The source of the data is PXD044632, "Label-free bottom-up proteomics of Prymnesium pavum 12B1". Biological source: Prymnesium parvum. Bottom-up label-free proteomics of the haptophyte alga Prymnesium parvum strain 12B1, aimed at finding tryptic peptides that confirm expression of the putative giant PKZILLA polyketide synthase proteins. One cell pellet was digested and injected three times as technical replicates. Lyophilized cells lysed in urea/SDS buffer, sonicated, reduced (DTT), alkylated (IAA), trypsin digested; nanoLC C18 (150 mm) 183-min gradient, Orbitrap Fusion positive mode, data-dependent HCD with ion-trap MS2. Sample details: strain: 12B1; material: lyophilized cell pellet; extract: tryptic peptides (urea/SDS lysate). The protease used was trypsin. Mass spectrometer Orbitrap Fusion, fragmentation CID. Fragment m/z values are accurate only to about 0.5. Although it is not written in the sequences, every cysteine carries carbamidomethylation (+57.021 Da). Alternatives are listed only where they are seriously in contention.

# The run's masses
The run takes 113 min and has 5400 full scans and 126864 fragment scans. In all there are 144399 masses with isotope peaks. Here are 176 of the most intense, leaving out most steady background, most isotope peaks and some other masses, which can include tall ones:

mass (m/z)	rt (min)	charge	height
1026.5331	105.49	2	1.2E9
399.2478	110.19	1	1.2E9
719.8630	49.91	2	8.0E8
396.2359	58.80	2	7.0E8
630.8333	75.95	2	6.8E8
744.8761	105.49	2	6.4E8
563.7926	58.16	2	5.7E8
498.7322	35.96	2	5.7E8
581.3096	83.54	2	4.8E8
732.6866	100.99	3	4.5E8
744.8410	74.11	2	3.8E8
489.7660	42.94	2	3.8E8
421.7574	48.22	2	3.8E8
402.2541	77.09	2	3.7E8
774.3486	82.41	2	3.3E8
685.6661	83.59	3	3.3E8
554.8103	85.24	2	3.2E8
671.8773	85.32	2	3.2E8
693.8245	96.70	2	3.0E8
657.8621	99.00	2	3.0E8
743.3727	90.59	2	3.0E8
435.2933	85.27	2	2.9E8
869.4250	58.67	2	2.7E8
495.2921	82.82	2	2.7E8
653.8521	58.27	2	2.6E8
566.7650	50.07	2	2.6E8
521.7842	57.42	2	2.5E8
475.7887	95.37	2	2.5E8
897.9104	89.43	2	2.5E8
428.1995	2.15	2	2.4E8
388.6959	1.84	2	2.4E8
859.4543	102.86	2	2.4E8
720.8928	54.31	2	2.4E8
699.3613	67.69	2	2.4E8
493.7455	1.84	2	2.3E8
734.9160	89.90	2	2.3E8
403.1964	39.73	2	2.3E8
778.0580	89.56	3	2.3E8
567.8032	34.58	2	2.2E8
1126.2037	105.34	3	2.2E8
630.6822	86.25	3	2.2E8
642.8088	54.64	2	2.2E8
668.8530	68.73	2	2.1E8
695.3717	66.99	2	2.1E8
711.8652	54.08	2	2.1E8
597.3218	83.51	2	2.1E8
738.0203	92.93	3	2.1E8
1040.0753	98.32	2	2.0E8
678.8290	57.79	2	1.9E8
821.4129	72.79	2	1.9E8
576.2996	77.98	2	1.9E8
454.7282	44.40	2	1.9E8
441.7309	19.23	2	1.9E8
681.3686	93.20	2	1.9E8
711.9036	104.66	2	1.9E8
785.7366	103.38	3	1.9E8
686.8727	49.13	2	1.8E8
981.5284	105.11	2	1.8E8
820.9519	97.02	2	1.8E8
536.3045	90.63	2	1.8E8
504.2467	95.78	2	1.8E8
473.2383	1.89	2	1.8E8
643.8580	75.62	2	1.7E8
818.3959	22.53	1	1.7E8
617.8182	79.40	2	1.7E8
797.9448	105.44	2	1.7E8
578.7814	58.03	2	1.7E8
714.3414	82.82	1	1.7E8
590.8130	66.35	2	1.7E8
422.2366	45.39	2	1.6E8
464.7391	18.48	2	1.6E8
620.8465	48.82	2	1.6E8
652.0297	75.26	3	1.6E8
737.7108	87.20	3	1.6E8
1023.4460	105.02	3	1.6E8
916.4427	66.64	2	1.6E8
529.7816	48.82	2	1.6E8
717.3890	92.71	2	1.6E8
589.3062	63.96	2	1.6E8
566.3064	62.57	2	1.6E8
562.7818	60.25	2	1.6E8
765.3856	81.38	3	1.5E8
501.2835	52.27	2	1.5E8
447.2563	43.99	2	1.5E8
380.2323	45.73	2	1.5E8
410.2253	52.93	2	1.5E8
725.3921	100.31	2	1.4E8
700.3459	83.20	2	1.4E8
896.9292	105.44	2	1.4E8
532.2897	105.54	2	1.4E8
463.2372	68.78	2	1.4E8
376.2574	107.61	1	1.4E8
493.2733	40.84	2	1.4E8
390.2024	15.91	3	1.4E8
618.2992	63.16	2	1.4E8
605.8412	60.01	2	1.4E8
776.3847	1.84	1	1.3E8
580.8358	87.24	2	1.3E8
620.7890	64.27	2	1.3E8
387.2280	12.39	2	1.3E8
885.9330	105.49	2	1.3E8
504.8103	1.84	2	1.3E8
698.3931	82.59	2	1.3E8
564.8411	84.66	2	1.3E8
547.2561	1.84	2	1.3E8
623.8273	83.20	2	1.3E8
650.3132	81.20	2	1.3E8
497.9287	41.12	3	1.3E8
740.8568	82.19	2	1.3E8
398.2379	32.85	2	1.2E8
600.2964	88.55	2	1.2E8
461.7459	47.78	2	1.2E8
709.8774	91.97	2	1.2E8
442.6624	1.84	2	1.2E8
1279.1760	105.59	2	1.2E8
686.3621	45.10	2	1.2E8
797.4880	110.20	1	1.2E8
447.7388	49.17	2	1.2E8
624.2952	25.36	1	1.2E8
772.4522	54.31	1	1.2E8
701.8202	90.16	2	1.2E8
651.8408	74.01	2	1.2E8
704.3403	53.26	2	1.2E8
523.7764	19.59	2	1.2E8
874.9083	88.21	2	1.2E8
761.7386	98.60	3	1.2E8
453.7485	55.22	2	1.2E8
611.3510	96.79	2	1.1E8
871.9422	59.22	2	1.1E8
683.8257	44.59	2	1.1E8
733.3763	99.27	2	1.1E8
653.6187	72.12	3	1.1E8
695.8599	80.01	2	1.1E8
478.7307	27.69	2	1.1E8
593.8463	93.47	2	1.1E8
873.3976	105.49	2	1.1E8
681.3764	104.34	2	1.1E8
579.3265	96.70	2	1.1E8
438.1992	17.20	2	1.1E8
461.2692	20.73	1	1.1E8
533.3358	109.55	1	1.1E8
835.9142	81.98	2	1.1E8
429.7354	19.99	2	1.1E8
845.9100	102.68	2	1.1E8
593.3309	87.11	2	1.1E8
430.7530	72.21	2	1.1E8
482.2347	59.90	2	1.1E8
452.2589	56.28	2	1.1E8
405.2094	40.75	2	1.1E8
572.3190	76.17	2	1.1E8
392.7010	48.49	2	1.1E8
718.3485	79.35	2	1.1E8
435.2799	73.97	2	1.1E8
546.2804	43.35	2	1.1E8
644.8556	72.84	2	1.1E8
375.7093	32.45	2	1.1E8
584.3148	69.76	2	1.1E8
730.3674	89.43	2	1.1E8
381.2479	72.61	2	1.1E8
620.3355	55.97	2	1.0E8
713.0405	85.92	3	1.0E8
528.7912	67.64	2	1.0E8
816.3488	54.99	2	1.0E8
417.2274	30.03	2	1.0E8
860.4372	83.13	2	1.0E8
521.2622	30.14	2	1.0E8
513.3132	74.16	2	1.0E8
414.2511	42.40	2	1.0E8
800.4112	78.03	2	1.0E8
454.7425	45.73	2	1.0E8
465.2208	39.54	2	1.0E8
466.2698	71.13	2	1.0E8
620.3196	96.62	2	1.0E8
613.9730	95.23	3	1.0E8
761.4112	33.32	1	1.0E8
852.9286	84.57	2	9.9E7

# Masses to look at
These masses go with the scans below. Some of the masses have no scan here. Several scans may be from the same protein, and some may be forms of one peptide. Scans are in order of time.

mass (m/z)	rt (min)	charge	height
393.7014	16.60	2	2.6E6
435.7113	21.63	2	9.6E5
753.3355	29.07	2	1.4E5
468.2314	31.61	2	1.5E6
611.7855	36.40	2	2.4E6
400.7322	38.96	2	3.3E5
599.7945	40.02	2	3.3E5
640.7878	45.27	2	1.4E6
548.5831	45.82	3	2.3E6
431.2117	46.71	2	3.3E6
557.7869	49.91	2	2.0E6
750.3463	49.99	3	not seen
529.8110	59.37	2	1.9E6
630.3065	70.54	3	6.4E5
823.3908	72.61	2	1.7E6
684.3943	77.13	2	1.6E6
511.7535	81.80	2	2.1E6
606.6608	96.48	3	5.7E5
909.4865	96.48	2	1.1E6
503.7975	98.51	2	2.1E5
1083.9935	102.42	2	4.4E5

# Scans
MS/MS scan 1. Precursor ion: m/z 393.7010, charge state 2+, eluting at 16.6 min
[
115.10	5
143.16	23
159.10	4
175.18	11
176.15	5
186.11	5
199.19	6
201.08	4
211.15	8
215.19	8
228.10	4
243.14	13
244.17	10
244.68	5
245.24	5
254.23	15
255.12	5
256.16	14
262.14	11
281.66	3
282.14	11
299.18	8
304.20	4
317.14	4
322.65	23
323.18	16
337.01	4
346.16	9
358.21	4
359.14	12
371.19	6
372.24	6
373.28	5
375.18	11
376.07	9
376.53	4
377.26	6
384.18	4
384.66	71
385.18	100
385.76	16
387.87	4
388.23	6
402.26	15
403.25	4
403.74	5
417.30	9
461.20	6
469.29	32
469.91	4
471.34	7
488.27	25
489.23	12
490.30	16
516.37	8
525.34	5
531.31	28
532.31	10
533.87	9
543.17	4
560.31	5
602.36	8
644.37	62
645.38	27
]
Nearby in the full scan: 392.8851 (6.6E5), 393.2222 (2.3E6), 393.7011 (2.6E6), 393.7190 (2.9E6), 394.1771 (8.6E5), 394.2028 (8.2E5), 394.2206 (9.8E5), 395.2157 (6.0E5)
Leading candidate: QGIPEDK - tentative, 60%
Annotated peaks: 186.11 is b2 | 262.14 is y2 | 282.14 is b3-NH3 | 299.18 is b3 | 385.18 is prec-H2O++ | 488.27 is y4 | 525.34 is b5

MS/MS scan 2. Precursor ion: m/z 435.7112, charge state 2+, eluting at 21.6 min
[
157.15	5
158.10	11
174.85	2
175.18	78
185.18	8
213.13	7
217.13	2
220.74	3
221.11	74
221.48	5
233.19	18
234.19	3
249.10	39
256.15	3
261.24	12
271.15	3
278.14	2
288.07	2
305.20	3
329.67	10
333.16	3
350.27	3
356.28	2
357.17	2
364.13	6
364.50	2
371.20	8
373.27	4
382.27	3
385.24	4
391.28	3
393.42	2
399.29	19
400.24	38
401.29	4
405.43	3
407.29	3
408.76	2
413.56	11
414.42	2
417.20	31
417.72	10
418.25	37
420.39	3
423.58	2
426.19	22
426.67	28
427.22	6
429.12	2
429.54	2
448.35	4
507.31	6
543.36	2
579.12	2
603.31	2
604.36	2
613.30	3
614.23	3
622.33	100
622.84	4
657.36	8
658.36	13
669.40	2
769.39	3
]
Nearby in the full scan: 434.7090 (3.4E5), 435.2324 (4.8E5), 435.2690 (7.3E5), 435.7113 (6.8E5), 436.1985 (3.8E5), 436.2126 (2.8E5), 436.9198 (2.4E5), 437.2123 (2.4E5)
Leading candidate: TFDSSVSK - confident, 99%
Protein: peptidylprolyl isomerase (AB1Y20_008985, A0AB34K0V5)
Annotated peaks: 221.11 is a2 | 249.10 is b2 | 333.16 is y3 | 364.13 is b3 | 420.39 is y4 | 426.67 is prec-H2O++ | 507.31 is y5 | 622.33 is y6 | 769.39 is y7

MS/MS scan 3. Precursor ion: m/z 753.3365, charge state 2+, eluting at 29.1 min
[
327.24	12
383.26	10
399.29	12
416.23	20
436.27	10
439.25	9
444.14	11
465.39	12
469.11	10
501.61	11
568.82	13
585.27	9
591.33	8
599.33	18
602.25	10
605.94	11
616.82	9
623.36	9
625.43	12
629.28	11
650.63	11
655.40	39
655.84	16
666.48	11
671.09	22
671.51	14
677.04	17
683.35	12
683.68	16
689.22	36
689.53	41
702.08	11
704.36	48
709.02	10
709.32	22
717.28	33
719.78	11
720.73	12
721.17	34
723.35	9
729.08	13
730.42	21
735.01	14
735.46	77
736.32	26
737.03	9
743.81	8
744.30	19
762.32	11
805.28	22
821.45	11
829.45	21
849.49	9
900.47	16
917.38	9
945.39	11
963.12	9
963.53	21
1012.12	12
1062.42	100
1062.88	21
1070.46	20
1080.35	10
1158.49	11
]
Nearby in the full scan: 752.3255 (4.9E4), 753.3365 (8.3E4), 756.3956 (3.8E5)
Leading candidate: SGAEVVSAQADDDNK - fairly confident, 90%
Protein: Peptidase M16C associated domain-containing protein (AB1Y20_010073, A0AB34K3E1)
Annotated peaks: 327.24 is b4-H2O | 416.23 is a5 | 444.14 is b5 | 683.35 is b8-H2O | 744.30 is prec-H2O++ | 805.28 is y7 | 829.45 is b9 | 900.47 is b10 | 963.53 is y9 | 1062.42 is y10

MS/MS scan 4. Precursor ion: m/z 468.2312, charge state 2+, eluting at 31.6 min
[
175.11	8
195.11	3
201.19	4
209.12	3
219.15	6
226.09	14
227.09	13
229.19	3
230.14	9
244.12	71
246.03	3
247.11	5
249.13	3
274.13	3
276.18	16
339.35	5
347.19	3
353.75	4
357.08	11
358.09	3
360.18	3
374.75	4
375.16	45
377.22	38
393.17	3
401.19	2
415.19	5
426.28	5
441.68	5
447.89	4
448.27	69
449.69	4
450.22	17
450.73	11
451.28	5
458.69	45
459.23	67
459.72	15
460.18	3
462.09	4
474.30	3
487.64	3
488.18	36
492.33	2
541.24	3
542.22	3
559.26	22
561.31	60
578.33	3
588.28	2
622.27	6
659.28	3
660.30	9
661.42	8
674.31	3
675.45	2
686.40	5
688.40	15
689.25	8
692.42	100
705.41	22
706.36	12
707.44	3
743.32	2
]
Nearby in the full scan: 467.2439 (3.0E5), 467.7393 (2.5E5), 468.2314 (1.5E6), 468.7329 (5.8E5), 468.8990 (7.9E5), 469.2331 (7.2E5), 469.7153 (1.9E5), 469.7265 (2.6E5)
Leading candidate: DQMLATTR - confident, 99%
Protein: Peptidase M16C associated domain-containing protein (AB1Y20_010073, A0AB34K3E1)
Annotated peaks: 175.11 is y1 | 226.09 is b2-H2O | 244.12 is b2 | 276.18 is y2 | 347.19 is a3 | 357.08 is b3-H2O | 360.18 is y3-NH3 | 375.16 is b3 | 377.22 is y3 | 448.27 is y4 | 459.23 is prec-H2O++ | 488.18 is b4 | 541.24 is b5-H2O | 559.26 is b5 | 561.31 is y5 | 660.30 is b6 | 692.42 is y6 | 743.32 is b7-H2O

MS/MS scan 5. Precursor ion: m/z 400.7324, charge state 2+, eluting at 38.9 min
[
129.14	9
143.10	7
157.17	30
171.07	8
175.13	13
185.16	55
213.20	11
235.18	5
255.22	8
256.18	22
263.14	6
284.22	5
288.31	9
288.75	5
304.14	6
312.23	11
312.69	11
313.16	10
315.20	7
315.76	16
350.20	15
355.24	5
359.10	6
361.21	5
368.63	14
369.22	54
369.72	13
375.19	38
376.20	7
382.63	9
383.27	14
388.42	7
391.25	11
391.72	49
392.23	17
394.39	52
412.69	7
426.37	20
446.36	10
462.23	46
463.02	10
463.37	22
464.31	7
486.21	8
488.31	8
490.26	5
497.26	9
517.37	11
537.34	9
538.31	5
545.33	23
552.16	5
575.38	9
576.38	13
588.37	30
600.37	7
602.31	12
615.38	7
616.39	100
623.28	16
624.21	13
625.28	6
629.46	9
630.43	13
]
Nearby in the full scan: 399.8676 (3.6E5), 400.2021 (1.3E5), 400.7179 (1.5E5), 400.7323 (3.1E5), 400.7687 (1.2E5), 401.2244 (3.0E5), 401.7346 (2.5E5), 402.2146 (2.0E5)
Leading candidate: ALAGLAER - fairly confident, 90%
Protein: Uncharacterized protein (AB1Y20_015072, A0AB34JZL6)
Annotated peaks: 157.17 is a2 | 175.13 is y1 | 185.16 is b2 | 256.18 is b3 | 304.14 is y2 | 375.19 is y3 | 376.20 is y3 isotope | 391.72 is prec-H2O++ | 426.37 is b5 | 488.31 is y4 | 497.26 is b6 | 545.33 is y5 | 616.39 is y6

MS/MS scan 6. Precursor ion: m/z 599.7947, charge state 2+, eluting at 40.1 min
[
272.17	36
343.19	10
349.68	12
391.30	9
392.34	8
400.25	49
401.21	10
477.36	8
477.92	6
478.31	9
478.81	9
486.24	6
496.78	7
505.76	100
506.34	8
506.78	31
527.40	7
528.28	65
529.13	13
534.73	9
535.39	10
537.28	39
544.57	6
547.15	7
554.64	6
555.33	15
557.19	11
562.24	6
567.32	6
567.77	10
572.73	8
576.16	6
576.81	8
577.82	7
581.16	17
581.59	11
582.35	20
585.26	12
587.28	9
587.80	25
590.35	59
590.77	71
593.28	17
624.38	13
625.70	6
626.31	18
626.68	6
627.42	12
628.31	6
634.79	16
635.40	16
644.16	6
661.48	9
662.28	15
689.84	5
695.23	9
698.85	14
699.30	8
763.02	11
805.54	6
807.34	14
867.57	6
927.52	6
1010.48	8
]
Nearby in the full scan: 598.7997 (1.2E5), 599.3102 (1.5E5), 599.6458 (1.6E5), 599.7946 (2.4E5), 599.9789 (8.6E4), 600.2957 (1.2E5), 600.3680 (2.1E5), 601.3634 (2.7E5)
Leading candidate: STPSMASPPAPR - confident, 99%
Protein: Uncharacterized protein (AB1Y20_023300, A0AB34JFT6)
Annotated peaks: 272.17 is y2 | 343.19 is y3 | 486.24 is b5-H2O | 505.76 is y10++ | 537.28 is y5 | 557.19 is b6-H2O | 590.77 is prec-H2O++ | 624.38 is y6 | 644.16 is b7-H2O | 662.28 is b7 | 695.23 is y7 | 927.52 is b10 | 1010.48 is y10

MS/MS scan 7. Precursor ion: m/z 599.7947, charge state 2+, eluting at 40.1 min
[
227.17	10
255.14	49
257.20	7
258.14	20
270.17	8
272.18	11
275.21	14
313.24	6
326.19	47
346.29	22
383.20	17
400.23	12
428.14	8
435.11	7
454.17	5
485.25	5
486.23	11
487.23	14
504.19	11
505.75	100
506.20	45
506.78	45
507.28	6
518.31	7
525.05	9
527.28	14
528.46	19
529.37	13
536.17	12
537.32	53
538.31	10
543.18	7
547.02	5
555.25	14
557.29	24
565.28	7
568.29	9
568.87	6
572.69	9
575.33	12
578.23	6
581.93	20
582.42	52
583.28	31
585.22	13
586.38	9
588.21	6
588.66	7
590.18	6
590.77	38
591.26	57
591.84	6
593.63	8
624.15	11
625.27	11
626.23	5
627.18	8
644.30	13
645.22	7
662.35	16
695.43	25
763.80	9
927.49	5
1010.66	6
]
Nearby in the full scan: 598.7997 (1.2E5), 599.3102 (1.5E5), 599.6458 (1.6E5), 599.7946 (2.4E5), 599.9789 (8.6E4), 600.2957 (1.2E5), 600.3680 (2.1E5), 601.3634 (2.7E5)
The same precursor as scan 6 and at about the same time. Recurring here: that scan's b7, b10, y2, y5, y6, y7, y10 and y10++.
Leading candidate: STPSMASPPAPR - fairly confident, 90%
Protein: Uncharacterized protein (AB1Y20_023300, A0AB34JFT6)
Annotated peaks: 255.14 is y2-NH3 | 258.14 is a3 | 272.18 is y2 | 326.19 is y3-NH3 | 486.23 is b5-H2O | 504.19 is b5 | 505.75 is y10++ | 537.32 is y5 | 538.31 is y5 isotope | 557.29 is b6-H2O | 575.33 is b6 | 591.26 is prec-H2O++ | 624.15 is y6 | 644.30 is b7-H2O | 662.35 is b7 | 695.43 is y7 | 927.49 is b10 | 1010.66 is y10

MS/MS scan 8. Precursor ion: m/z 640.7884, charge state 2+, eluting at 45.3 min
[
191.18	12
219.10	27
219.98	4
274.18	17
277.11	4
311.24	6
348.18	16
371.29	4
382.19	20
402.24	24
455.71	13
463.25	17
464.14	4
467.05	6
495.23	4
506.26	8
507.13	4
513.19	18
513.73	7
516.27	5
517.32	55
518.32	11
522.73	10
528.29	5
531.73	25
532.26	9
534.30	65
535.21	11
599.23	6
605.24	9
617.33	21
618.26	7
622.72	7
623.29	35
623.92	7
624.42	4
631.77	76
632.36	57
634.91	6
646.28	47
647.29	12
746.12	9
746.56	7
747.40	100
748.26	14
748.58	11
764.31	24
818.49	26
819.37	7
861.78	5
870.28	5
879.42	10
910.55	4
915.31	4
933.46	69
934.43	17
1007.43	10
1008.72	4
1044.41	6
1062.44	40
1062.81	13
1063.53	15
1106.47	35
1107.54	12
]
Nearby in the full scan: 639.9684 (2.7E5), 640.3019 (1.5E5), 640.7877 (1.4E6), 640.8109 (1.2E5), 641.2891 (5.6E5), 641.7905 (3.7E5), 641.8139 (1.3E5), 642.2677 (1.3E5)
Leading candidate: AFEDATEDQVR - confident, 99%
Protein: Uncharacterized protein (AB1Y20_012892, A0AB34IJV5)
Annotated peaks: 191.18 is a2 | 219.10 is b2 | 274.18 is y2 | 348.18 is b3 | 402.24 is y3 | 463.25 is b4 | 464.14 is b4 isotope | 506.26 is a5 | 516.27 is b5-H2O | 517.32 is y4 | 518.32 is y4 isotope | 522.73 is y9-H2O++ | 531.73 is y9++ | 534.30 is b5 | 535.21 is b5 isotope | 605.24 is y10++ | 617.33 is b6-H2O | 631.77 is prec-H2O++ | 646.28 is y5 | 647.29 is y5 isotope | 747.40 is y6 | 748.26 is y6 isotope | 764.31 is b7 | 818.49 is y7 | 819.37 is y7 isotope | 879.42 is b8 | 933.46 is y8 | 934.43 is y8 isotope | 1007.43 is b9 | 1044.41 is y9-H2O | 1062.44 is y9 | 1106.47 is b10 | 1107.54 is b10 isotope

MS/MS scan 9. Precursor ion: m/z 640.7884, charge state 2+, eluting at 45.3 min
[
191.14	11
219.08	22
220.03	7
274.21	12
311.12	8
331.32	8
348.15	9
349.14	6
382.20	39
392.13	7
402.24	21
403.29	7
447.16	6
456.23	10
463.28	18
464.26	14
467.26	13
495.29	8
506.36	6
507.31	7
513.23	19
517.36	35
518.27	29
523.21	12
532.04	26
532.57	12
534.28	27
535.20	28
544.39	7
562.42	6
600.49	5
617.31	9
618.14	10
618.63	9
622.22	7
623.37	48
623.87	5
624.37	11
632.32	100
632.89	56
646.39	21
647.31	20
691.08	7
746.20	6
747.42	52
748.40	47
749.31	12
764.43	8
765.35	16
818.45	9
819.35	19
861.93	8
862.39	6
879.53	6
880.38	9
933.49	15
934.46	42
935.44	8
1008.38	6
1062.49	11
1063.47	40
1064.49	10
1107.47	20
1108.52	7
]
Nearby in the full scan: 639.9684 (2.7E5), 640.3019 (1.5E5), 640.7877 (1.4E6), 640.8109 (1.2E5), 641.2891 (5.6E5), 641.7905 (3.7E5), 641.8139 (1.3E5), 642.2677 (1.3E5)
The same precursor as scan 8 and at about the same time. The peaks in common include that scan's y3, y4, y5, y6, y7, y8, y9 and y9++.
Leading candidate: AFEDATEDQVR - confident, 99%
Protein: Uncharacterized protein (AB1Y20_012892, A0AB34IJV5)
Annotated peaks: 191.14 is a2 | 219.08 is b2 | 274.21 is y2 | 348.15 is b3 | 402.24 is y3 | 403.29 is y3 isotope | 463.28 is b4 | 467.26 is y8++ | 506.36 is a5 | 517.36 is y4 | 532.04 is y9++ | 534.28 is b5 | 617.31 is b6-H2O | 646.39 is y5 | 747.42 is y6 | 764.43 is b7 | 818.45 is y7 | 862.39 is b8-NH3 | 879.53 is b8 | 933.49 is y8 | 1062.49 is y9

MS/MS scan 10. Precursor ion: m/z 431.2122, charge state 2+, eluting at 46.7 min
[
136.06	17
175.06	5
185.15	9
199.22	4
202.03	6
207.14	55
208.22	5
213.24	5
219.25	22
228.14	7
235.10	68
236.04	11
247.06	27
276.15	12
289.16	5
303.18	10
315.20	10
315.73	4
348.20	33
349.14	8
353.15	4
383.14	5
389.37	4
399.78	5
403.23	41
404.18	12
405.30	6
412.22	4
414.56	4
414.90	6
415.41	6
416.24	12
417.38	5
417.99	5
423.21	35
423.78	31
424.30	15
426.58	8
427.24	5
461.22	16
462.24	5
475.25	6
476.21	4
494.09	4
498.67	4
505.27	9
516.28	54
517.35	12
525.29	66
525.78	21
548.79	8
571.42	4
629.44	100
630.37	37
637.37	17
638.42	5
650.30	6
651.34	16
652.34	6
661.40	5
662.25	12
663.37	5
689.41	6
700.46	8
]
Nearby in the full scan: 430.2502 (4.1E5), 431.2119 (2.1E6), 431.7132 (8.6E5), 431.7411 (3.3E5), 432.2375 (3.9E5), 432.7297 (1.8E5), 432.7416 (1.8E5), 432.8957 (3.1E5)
Leading candidate: unidentified

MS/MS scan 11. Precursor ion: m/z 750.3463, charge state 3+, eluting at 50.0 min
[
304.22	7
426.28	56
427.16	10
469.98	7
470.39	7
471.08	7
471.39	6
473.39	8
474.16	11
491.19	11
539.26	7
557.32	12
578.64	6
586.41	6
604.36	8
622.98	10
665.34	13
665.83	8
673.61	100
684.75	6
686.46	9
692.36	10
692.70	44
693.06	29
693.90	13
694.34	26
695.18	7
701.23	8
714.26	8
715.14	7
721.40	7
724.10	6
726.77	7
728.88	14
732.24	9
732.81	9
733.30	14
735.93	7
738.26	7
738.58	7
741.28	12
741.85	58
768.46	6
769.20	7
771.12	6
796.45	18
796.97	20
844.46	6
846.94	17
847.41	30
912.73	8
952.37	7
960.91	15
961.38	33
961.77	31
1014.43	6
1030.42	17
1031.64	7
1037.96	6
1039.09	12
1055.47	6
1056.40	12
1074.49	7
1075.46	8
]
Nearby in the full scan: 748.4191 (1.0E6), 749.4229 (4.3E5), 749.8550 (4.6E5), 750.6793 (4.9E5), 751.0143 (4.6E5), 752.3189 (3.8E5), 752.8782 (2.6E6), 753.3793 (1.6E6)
Leading candidate: SSGPPMTGFGSSPAANGSSGSRPR - fairly confident, 90%
Protein: Uncharacterized protein (AB1Y20_012892, A0AB34IJV5)
Annotated peaks: 426.28 is b5 | 427.16 is b5 isotope | 539.26 is b6-H2O | 557.32 is b6 | 665.83 is y14++ | 673.61 is y21+++ | 692.70 is y22+++ | 694.34 is y15++ | 844.46 is b9-H2O | 847.41 is y18++ | 961.38 is y20++ | 1075.46 is b12-H2O

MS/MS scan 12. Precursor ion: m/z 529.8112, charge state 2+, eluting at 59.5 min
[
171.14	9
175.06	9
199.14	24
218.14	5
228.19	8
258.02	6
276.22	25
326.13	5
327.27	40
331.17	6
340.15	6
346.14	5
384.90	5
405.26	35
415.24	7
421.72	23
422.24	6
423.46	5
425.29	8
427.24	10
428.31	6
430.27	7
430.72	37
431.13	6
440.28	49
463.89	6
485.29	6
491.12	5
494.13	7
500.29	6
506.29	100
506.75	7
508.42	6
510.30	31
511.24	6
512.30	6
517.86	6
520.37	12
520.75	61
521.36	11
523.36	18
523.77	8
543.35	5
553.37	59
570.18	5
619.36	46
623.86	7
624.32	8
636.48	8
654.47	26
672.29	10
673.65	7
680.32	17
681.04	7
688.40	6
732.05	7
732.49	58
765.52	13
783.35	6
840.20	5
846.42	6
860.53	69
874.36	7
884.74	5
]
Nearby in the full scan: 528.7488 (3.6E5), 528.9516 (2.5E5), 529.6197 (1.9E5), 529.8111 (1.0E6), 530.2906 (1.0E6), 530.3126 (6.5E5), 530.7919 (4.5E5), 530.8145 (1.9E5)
Leading candidate: VVQLLTETR - confident, 99%
Protein: Peptidase M16C associated domain-containing protein (AB1Y20_010073, A0AB34K3E1)
Annotated peaks: 171.14 is a2 | 175.06 is y1 | 199.14 is b2 | 276.22 is y2 | 327.27 is b3 | 405.26 is y3 | 430.72 is y7++ | 440.28 is b4 | 506.29 is y4 | 520.75 is prec-H2O++ | 553.37 is b5 | 619.36 is y5 | 636.48 is b6-H2O | 654.47 is b6 | 732.49 is y6 | 765.52 is b7-H2O | 860.53 is y7

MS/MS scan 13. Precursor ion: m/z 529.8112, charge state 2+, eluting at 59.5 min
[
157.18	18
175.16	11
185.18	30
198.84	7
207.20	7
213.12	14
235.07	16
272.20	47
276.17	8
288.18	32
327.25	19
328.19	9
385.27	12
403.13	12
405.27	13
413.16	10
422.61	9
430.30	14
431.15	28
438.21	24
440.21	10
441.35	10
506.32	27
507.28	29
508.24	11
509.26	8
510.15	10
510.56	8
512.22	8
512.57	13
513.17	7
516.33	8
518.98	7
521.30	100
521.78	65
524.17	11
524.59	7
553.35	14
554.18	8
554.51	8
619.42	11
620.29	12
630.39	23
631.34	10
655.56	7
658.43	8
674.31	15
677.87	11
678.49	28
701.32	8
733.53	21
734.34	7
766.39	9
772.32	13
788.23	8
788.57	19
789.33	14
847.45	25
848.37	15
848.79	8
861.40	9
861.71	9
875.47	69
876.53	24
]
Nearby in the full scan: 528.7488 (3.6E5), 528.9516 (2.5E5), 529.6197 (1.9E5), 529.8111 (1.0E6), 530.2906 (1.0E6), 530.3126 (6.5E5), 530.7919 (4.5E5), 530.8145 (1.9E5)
Same precursor as scan 12 and at about the same time. The peaks in common include scan 12's b3, b4, b5, y1, y2, y3, y4 and y5.
Leading candidate: VVQLLTETR - confident, 99%
Protein: Peptidase M16C associated domain-containing protein (AB1Y20_010073, A0AB34K3E1)
Annotated peaks: 157.18 is y1-H2O | 175.16 is y1 | 276.17 is y2 | 327.25 is b3 | 405.27 is y3 | 440.21 is b4 | 506.32 is y4 | 521.30 is prec-H2O++ | 521.78 is prec-NH3++ | 553.35 is b5 | 619.42 is y5 | 766.39 is b7-NH3

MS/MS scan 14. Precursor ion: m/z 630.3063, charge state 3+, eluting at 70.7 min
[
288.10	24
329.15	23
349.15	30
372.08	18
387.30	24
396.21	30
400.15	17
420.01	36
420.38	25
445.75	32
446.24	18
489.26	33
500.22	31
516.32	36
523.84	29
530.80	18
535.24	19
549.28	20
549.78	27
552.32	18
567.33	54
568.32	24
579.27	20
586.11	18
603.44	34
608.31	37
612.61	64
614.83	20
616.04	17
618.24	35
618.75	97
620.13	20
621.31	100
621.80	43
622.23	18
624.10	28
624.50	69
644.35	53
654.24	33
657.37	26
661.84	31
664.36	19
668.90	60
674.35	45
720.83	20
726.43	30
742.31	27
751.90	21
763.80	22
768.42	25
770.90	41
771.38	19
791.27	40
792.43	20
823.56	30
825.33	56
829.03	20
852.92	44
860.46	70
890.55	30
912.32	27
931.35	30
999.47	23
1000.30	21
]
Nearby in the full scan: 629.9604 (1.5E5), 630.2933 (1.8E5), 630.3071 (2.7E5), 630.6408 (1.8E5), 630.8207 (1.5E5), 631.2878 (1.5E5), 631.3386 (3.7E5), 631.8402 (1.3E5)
Leading candidate: SRLESAFVSSGNSFASSR - confident, 99%
Protein: Peptidase M16C associated domain-containing protein (AB1Y20_010073, A0AB34K3E1)
Annotated peaks: 329.15 is a3 | 349.15 is y3 | 396.21 is b7++ | 420.01 is y4 | 445.75 is b8++ | 489.26 is b9++ | 500.22 is y10++ | 523.84 is b10-H2O++ | 549.28 is y5-H2O | 549.78 is y11++ | 552.32 is b11-H2O++ | 567.33 is y5 | 568.32 is y5 isotope | 618.75 is b12++ | 624.50 is prec-H2O+++ | 644.35 is b6 | 654.24 is y6 | 661.84 is b13++ | 726.43 is b14-H2O++ | 768.42 is y7 | 770.90 is b15++ | 791.27 is b7 | 792.43 is b7 isotope | 823.56 is y16++ | 825.33 is y8 | 890.55 is b8 | 912.32 is y9 | 999.47 is y10

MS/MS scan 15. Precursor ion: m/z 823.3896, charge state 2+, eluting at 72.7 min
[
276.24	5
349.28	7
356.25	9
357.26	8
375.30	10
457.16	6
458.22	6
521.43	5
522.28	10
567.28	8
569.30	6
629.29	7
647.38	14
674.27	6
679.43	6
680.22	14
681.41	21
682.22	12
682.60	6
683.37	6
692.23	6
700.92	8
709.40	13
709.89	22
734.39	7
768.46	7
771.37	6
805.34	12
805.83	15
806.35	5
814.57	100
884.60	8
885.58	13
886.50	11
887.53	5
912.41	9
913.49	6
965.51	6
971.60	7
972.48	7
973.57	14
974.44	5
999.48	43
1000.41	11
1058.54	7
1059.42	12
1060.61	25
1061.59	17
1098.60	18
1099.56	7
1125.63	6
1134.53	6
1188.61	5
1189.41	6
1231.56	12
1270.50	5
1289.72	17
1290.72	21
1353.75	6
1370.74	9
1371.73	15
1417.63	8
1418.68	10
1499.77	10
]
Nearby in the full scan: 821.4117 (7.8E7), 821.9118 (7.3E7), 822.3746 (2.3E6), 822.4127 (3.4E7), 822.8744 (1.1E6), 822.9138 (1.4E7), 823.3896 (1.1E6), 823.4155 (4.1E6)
Compared with scan 14, this peptide measures about 243.13 Da lighter. Recurring here: scan 14's y3, y5, y7, y9 and y10. Moved by the same mass: that scan's b8 to 647.38 (b6 here).
Leading candidate: LESAFVSSGNSFASSR - fairly confident, 90%
Protein: Peptidase M16C associated domain-containing protein (AB1Y20_010073, A0AB34K3E1)
Annotated peaks: 349.28 is y3 | 567.28 is y5 | 629.29 is b6-H2O | 647.38 is b6 | 734.39 is b7 | 768.46 is y7 | 814.57 is prec-H2O++ | 912.41 is y9 | 913.49 is y9 isotope | 999.48 is y10 | 1000.41 is y10 isotope | 1098.60 is y11 | 1099.56 is y11 isotope

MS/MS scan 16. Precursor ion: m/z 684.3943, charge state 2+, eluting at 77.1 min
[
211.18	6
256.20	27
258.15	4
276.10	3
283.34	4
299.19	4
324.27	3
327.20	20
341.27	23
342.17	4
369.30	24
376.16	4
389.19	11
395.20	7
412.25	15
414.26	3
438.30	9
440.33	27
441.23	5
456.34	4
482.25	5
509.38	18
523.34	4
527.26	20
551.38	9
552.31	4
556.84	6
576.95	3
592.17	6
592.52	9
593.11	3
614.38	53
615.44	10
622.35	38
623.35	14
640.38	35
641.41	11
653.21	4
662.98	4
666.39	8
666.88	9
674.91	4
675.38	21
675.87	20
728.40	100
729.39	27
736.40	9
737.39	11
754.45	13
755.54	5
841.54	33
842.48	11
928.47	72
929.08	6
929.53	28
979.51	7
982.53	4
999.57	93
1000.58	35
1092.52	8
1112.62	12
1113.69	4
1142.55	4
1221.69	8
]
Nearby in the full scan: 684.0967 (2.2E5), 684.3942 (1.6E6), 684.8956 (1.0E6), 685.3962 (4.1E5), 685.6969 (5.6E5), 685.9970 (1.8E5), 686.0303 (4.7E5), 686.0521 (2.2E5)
Leading candidate: LAAIASINPQLEK - confident, 99%
Protein: Uncharacterized protein (AB1Y20_023300, A0AB34JFT6)
Annotated peaks: 256.20 is b3 | 258.15 is y2-H2O | 276.10 is y2 | 341.27 is a4 | 369.30 is b4 | 389.19 is y3 | 412.25 is a5 | 440.33 is b5 | 441.23 is b5 isotope | 509.38 is b6-H2O | 527.26 is b6 | 556.84 is y10++ | 592.52 is y11++ | 614.38 is y5 | 615.44 is y5 isotope | 622.35 is b7-H2O | 623.35 is b7-H2O isotope | 640.38 is b7 | 641.41 is b7 isotope | 675.38 is prec-H2O++ | 728.40 is y6 | 729.39 is y6 isotope | 736.40 is b8-H2O | 737.39 is b8-NH3 | 754.45 is b8 | 755.54 is b8 isotope | 841.54 is y7 | 842.48 is y7 isotope | 928.47 is y8 | 979.51 is b10 | 982.53 is y9-NH3 | 999.57 is y9 | 1000.58 is y9 isotope | 1092.52 is b11 | 1112.62 is y10 | 1113.69 is y10 isotope | 1221.69 is b12

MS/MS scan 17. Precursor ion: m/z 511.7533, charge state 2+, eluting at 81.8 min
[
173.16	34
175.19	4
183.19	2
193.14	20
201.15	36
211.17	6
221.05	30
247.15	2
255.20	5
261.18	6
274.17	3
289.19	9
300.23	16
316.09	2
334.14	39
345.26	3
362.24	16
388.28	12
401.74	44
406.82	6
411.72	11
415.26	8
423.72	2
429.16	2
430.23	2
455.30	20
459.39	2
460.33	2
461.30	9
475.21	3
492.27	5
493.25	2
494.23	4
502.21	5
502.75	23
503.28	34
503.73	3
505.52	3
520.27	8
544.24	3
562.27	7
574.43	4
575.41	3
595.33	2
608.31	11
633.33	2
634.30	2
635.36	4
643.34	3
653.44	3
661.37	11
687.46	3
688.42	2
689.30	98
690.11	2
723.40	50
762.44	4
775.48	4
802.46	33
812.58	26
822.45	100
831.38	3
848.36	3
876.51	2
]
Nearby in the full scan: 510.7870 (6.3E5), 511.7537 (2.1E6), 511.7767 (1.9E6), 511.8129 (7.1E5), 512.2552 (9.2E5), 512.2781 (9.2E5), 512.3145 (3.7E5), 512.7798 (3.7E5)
Leading candidate: GYLWDNVR - confident, 99%
Protein: Peptidase M16C associated domain-containing protein (AB1Y20_010073, A0AB34K3E1)
Annotated peaks: 175.19 is y1 | 193.14 is a2 | 221.05 is b2 | 274.17 is y2 | 316.09 is b3-H2O | 334.14 is b3 | 345.26 is y5++ | 388.28 is y3 | 401.74 is y6++ | 492.27 is a4 | 502.21 is b4-H2O | 502.75 is prec-H2O++ | 503.28 is y4 | 520.27 is b4 | 635.36 is b5 | 689.30 is y5 | 690.11 is y5 isotope | 802.46 is y6 | 831.38 is b7-NH3 | 848.36 is b7

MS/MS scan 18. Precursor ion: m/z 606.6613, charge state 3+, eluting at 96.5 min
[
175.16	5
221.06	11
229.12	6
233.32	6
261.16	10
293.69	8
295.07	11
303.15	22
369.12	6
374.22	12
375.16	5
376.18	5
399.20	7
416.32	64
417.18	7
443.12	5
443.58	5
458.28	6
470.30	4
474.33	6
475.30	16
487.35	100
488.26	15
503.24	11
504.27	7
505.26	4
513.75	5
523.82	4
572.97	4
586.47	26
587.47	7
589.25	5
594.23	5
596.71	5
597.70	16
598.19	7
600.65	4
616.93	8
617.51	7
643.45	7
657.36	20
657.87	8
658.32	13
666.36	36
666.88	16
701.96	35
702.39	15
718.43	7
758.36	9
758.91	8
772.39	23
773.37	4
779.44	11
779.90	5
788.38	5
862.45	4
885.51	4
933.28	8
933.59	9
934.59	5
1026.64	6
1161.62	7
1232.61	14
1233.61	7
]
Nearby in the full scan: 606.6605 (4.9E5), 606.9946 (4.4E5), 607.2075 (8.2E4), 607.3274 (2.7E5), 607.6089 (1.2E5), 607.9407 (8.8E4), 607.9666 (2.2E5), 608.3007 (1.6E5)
Leading candidate: LFIEGGTSQLDAVALQR - confident, 99%
Protein: Peptidase M16C associated domain-containing protein (AB1Y20_010073, A0AB34K3E1)
Annotated peaks: 175.16 is y1 | 261.16 is b2 | 293.69 is y5++ | 303.15 is y2 | 374.22 is b3 | 399.20 is y3-NH3 | 416.32 is y3 | 417.18 is y3 isotope | 458.28 is b9-H2O++ | 470.30 is y4-NH3 | 475.30 is a4 | 487.35 is y4 | 488.26 is y4 isotope | 503.24 is b4 | 523.82 is b10++ | 586.47 is y5 | 587.47 is y5 isotope | 616.93 is b12++ | 657.36 is y6 | 666.36 is b13++ | 701.96 is b14++ | 718.43 is b7 | 758.36 is b15++ | 772.39 is y7 | 773.37 is y7 isotope | 779.44 is y15++ | 885.51 is y8 | 933.59 is b9 | 934.59 is b9 isotope | 1161.62 is b11 | 1232.61 is b12 | 1233.61 is b12 isotope

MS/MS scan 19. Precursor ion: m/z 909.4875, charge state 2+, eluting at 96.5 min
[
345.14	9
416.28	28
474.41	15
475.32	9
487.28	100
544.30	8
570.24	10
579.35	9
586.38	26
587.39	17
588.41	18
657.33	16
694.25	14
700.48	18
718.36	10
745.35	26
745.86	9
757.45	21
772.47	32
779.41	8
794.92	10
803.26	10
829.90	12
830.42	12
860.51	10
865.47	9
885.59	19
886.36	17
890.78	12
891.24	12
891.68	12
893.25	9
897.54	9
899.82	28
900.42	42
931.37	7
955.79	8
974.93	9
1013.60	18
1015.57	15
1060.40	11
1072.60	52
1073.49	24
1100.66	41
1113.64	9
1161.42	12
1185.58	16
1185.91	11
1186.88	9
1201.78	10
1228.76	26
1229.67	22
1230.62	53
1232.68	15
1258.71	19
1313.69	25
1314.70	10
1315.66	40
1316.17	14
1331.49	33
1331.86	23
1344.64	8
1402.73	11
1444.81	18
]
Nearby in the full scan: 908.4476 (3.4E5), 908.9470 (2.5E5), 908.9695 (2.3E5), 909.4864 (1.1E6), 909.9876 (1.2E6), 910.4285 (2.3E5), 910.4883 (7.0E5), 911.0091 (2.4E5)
Same neutral mass as scan 18, in a different charge state and at about the same time. Shared peaks include that scan's b12, y3, y4, y5, y6, y7, y8 and y15++.
Leading candidate: LFIEGGTSQLDAVALQR - confident, 99%
Protein: Peptidase M16C associated domain-containing protein (AB1Y20_010073, A0AB34K3E1)
Annotated peaks: 416.28 is y3 | 487.28 is y4 | 586.38 is y5 | 657.33 is y6 | 700.48 is b7-H2O | 718.36 is b7 | 772.47 is y7 | 779.41 is y15++ | 885.59 is y8 | 900.42 is prec-H2O++ | 1013.60 is y9 | 1100.66 is y10 | 1201.78 is y11 | 1232.68 is b12 | 1258.71 is y12 | 1313.69 is b13-H2O | 1315.66 is y13 | 1331.86 is b13 | 1402.73 is b14 | 1444.81 is y14

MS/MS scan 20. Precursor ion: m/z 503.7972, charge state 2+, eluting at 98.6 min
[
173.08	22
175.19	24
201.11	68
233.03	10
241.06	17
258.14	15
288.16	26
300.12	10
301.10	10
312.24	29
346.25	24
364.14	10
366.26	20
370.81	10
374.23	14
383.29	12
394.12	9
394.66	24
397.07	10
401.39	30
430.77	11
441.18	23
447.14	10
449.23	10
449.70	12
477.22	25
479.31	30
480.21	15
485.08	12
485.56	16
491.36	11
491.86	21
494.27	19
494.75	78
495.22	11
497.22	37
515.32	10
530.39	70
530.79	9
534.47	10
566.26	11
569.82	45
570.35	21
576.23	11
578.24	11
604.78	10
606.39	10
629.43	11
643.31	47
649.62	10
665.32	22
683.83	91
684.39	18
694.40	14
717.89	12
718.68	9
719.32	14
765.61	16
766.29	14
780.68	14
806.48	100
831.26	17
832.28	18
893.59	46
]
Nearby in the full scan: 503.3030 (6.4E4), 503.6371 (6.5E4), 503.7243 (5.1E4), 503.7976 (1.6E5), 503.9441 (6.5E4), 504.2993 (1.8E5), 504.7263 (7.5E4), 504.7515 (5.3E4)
Leading candidate: ISYLELLR - confident, 99%
Protein: Glycosyl hydrolase family 13 catalytic domain-containing protein (AB1Y20_010425, A0AB34IS48)
Annotated peaks: 173.08 is a2 | 175.19 is y1 | 201.11 is b2 | 288.16 is y2 | 346.25 is b3-H2O | 364.14 is b3 | 383.29 is y3-H2O | 401.39 is y3 | 477.22 is b4 | 494.75 is prec-H2O++ | 530.39 is y4 | 606.39 is b5 | 643.31 is y5 | 719.32 is b6 | 806.48 is y6 | 893.59 is y7

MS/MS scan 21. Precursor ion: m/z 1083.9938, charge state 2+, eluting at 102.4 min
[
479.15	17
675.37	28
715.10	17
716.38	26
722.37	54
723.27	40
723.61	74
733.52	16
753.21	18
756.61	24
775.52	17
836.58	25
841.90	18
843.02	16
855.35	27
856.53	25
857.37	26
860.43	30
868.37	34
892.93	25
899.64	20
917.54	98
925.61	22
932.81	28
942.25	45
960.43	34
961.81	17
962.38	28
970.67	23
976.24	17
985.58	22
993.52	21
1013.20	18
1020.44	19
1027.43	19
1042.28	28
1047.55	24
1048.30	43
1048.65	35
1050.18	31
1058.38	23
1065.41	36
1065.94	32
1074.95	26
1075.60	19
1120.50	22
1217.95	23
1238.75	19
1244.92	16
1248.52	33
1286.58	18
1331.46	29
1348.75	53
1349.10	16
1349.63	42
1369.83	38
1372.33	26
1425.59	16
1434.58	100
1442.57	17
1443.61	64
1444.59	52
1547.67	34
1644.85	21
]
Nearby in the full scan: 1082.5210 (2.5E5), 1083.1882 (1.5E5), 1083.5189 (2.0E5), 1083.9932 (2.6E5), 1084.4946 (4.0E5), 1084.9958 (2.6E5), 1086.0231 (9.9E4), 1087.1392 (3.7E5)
Leading candidate: AM(+15.99)TDANLGESIMGGGLEDELK - fairly confident, 90%
Protein: Peptidase M16C associated domain-containing protein (AB1Y20_010073, A0AB34K3E1)
Annotated peaks: 715.10 is b7-H2O | 716.38 is b7-NH3 | 860.43 is y8 | 917.54 is y9 | 1048.30 is y10 | 1074.95 is prec-H2O++ | 1248.52 is y12 | 1434.58 is y14 | 1547.67 is y15

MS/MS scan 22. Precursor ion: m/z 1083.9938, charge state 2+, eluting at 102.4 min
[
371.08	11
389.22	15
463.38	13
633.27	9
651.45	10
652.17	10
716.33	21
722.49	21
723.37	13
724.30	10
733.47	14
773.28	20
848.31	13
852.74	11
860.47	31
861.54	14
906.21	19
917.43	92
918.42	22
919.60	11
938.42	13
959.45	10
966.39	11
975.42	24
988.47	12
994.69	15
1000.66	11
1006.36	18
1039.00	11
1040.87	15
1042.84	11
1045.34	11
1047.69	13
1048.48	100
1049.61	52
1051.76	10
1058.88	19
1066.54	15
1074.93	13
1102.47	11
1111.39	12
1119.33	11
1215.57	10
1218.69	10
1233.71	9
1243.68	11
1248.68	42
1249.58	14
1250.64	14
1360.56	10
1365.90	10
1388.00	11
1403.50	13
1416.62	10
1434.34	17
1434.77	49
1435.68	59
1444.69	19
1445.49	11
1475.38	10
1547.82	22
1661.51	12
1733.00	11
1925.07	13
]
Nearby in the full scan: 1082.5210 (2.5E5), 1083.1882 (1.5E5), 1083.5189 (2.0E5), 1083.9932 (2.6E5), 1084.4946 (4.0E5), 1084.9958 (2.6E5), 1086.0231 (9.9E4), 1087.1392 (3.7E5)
The same precursor as scan 21 and at about the same time. Shared peaks include scan 21's y8, y9, y10, y12, y14 and y15.
Leading candidate: AM(+15.99)TDANLGESIMGGGLEDELK - confident, 99%
Protein: Peptidase M16C associated domain-containing protein (AB1Y20_010073, A0AB34K3E1)
Annotated peaks: 389.22 is y3 | 633.27 is y5 | 716.33 is b7-NH3 | 733.47 is b7 | 773.28 is b8-NH3 | 860.47 is y8 | 861.54 is y8 isotope | 917.43 is y9 | 918.42 is y9 isotope | 988.47 is b10-H2O | 1006.36 is b10 | 1048.48 is y10 | 1049.61 is y10 isotope | 1074.93 is prec-H2O++ | 1102.47 is b11-NH3 | 1119.33 is b11 | 1248.68 is y12 | 1249.58 is y12 isotope | 1360.56 is y13-NH3 | 1403.50 is b15-H2O | 1416.62 is y14-H2O | 1434.77 is y14 | 1547.82 is y15 | 1733.00 is y17

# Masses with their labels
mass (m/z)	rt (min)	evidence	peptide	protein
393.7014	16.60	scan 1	QGIPEDK (uncertain)	-
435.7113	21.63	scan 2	TFDSSVSK	peptidylprolyl isomerase (A0AB34K0V5)
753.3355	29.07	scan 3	SGAEVVSAQADDDNK	Peptidase M16C associated domain-containing protein (A0AB34K3E1)
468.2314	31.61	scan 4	DQMLATTR	Peptidase M16C associated domain-containing protein (A0AB34K3E1)
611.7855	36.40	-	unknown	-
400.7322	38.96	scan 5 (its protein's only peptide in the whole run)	ALAGLAER	Uncharacterized protein (A0AB34JZL6) (rests on one peptide)
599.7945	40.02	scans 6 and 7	STPSMASPPAPR	Uncharacterized protein (A0AB34JFT6)
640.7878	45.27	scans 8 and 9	AFEDATEDQVR	Uncharacterized protein (A0AB34IJV5)
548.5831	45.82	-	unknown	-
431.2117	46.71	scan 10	unknown	-
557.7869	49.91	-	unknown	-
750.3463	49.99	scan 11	SSGPPMTGFGSSPAANGSSGSRPR	Uncharacterized protein (A0AB34IJV5)
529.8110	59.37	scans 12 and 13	VVQLLTETR	Peptidase M16C associated domain-containing protein (A0AB34K3E1)
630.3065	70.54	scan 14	SRLESAFVSSGNSFASSR	Peptidase M16C associated domain-containing protein (A0AB34K3E1)
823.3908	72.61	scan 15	LESAFVSSGNSFASSR	Peptidase M16C associated domain-containing protein (A0AB34K3E1)
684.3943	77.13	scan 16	LAAIASINPQLEK	Uncharacterized protein (A0AB34JFT6)
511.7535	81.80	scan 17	GYLWDNVR	Peptidase M16C associated domain-containing protein (A0AB34K3E1)
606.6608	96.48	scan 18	LFIEGGTSQLDAVALQR	Peptidase M16C associated domain-containing protein (A0AB34K3E1)
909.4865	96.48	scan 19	LFIEGGTSQLDAVALQR	Peptidase M16C associated domain-containing protein (A0AB34K3E1)
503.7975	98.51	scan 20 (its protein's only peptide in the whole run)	ISYLELLR	Glycosyl hydrolase family 13 catalytic domain-containing protein (A0AB34IS48) (rests on one peptide)
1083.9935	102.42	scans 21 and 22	AM(+15.99)TDANLGESIMGGGLEDELK	Peptidase M16C associated domain-containing protein (A0AB34K3E1)

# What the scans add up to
- Scans 3, 4, 12, 13, 14, 15, 17, 18, 19, 21 and 22: 8 peptides of Peptidase M16C associated domain-containing protein (AB1Y20_010073, A0AB34K3E1). These scans cover residues 90-104, 377-397, 644-660, 730-756, 900-907 and 1002-1009 of its 1050 residues.
- Scans 6, 7 and 16: 2 peptides of Uncharacterized protein (AB1Y20_023300, A0AB34JFT6). These scans cover residues 131-143 and 363-374 of its 408 residues.
- Scans 8, 9 and 11: 2 peptides of Uncharacterized protein (AB1Y20_012892, A0AB34IJV5). These scans cover residues 440-450 and 503-526 of its 569 residues.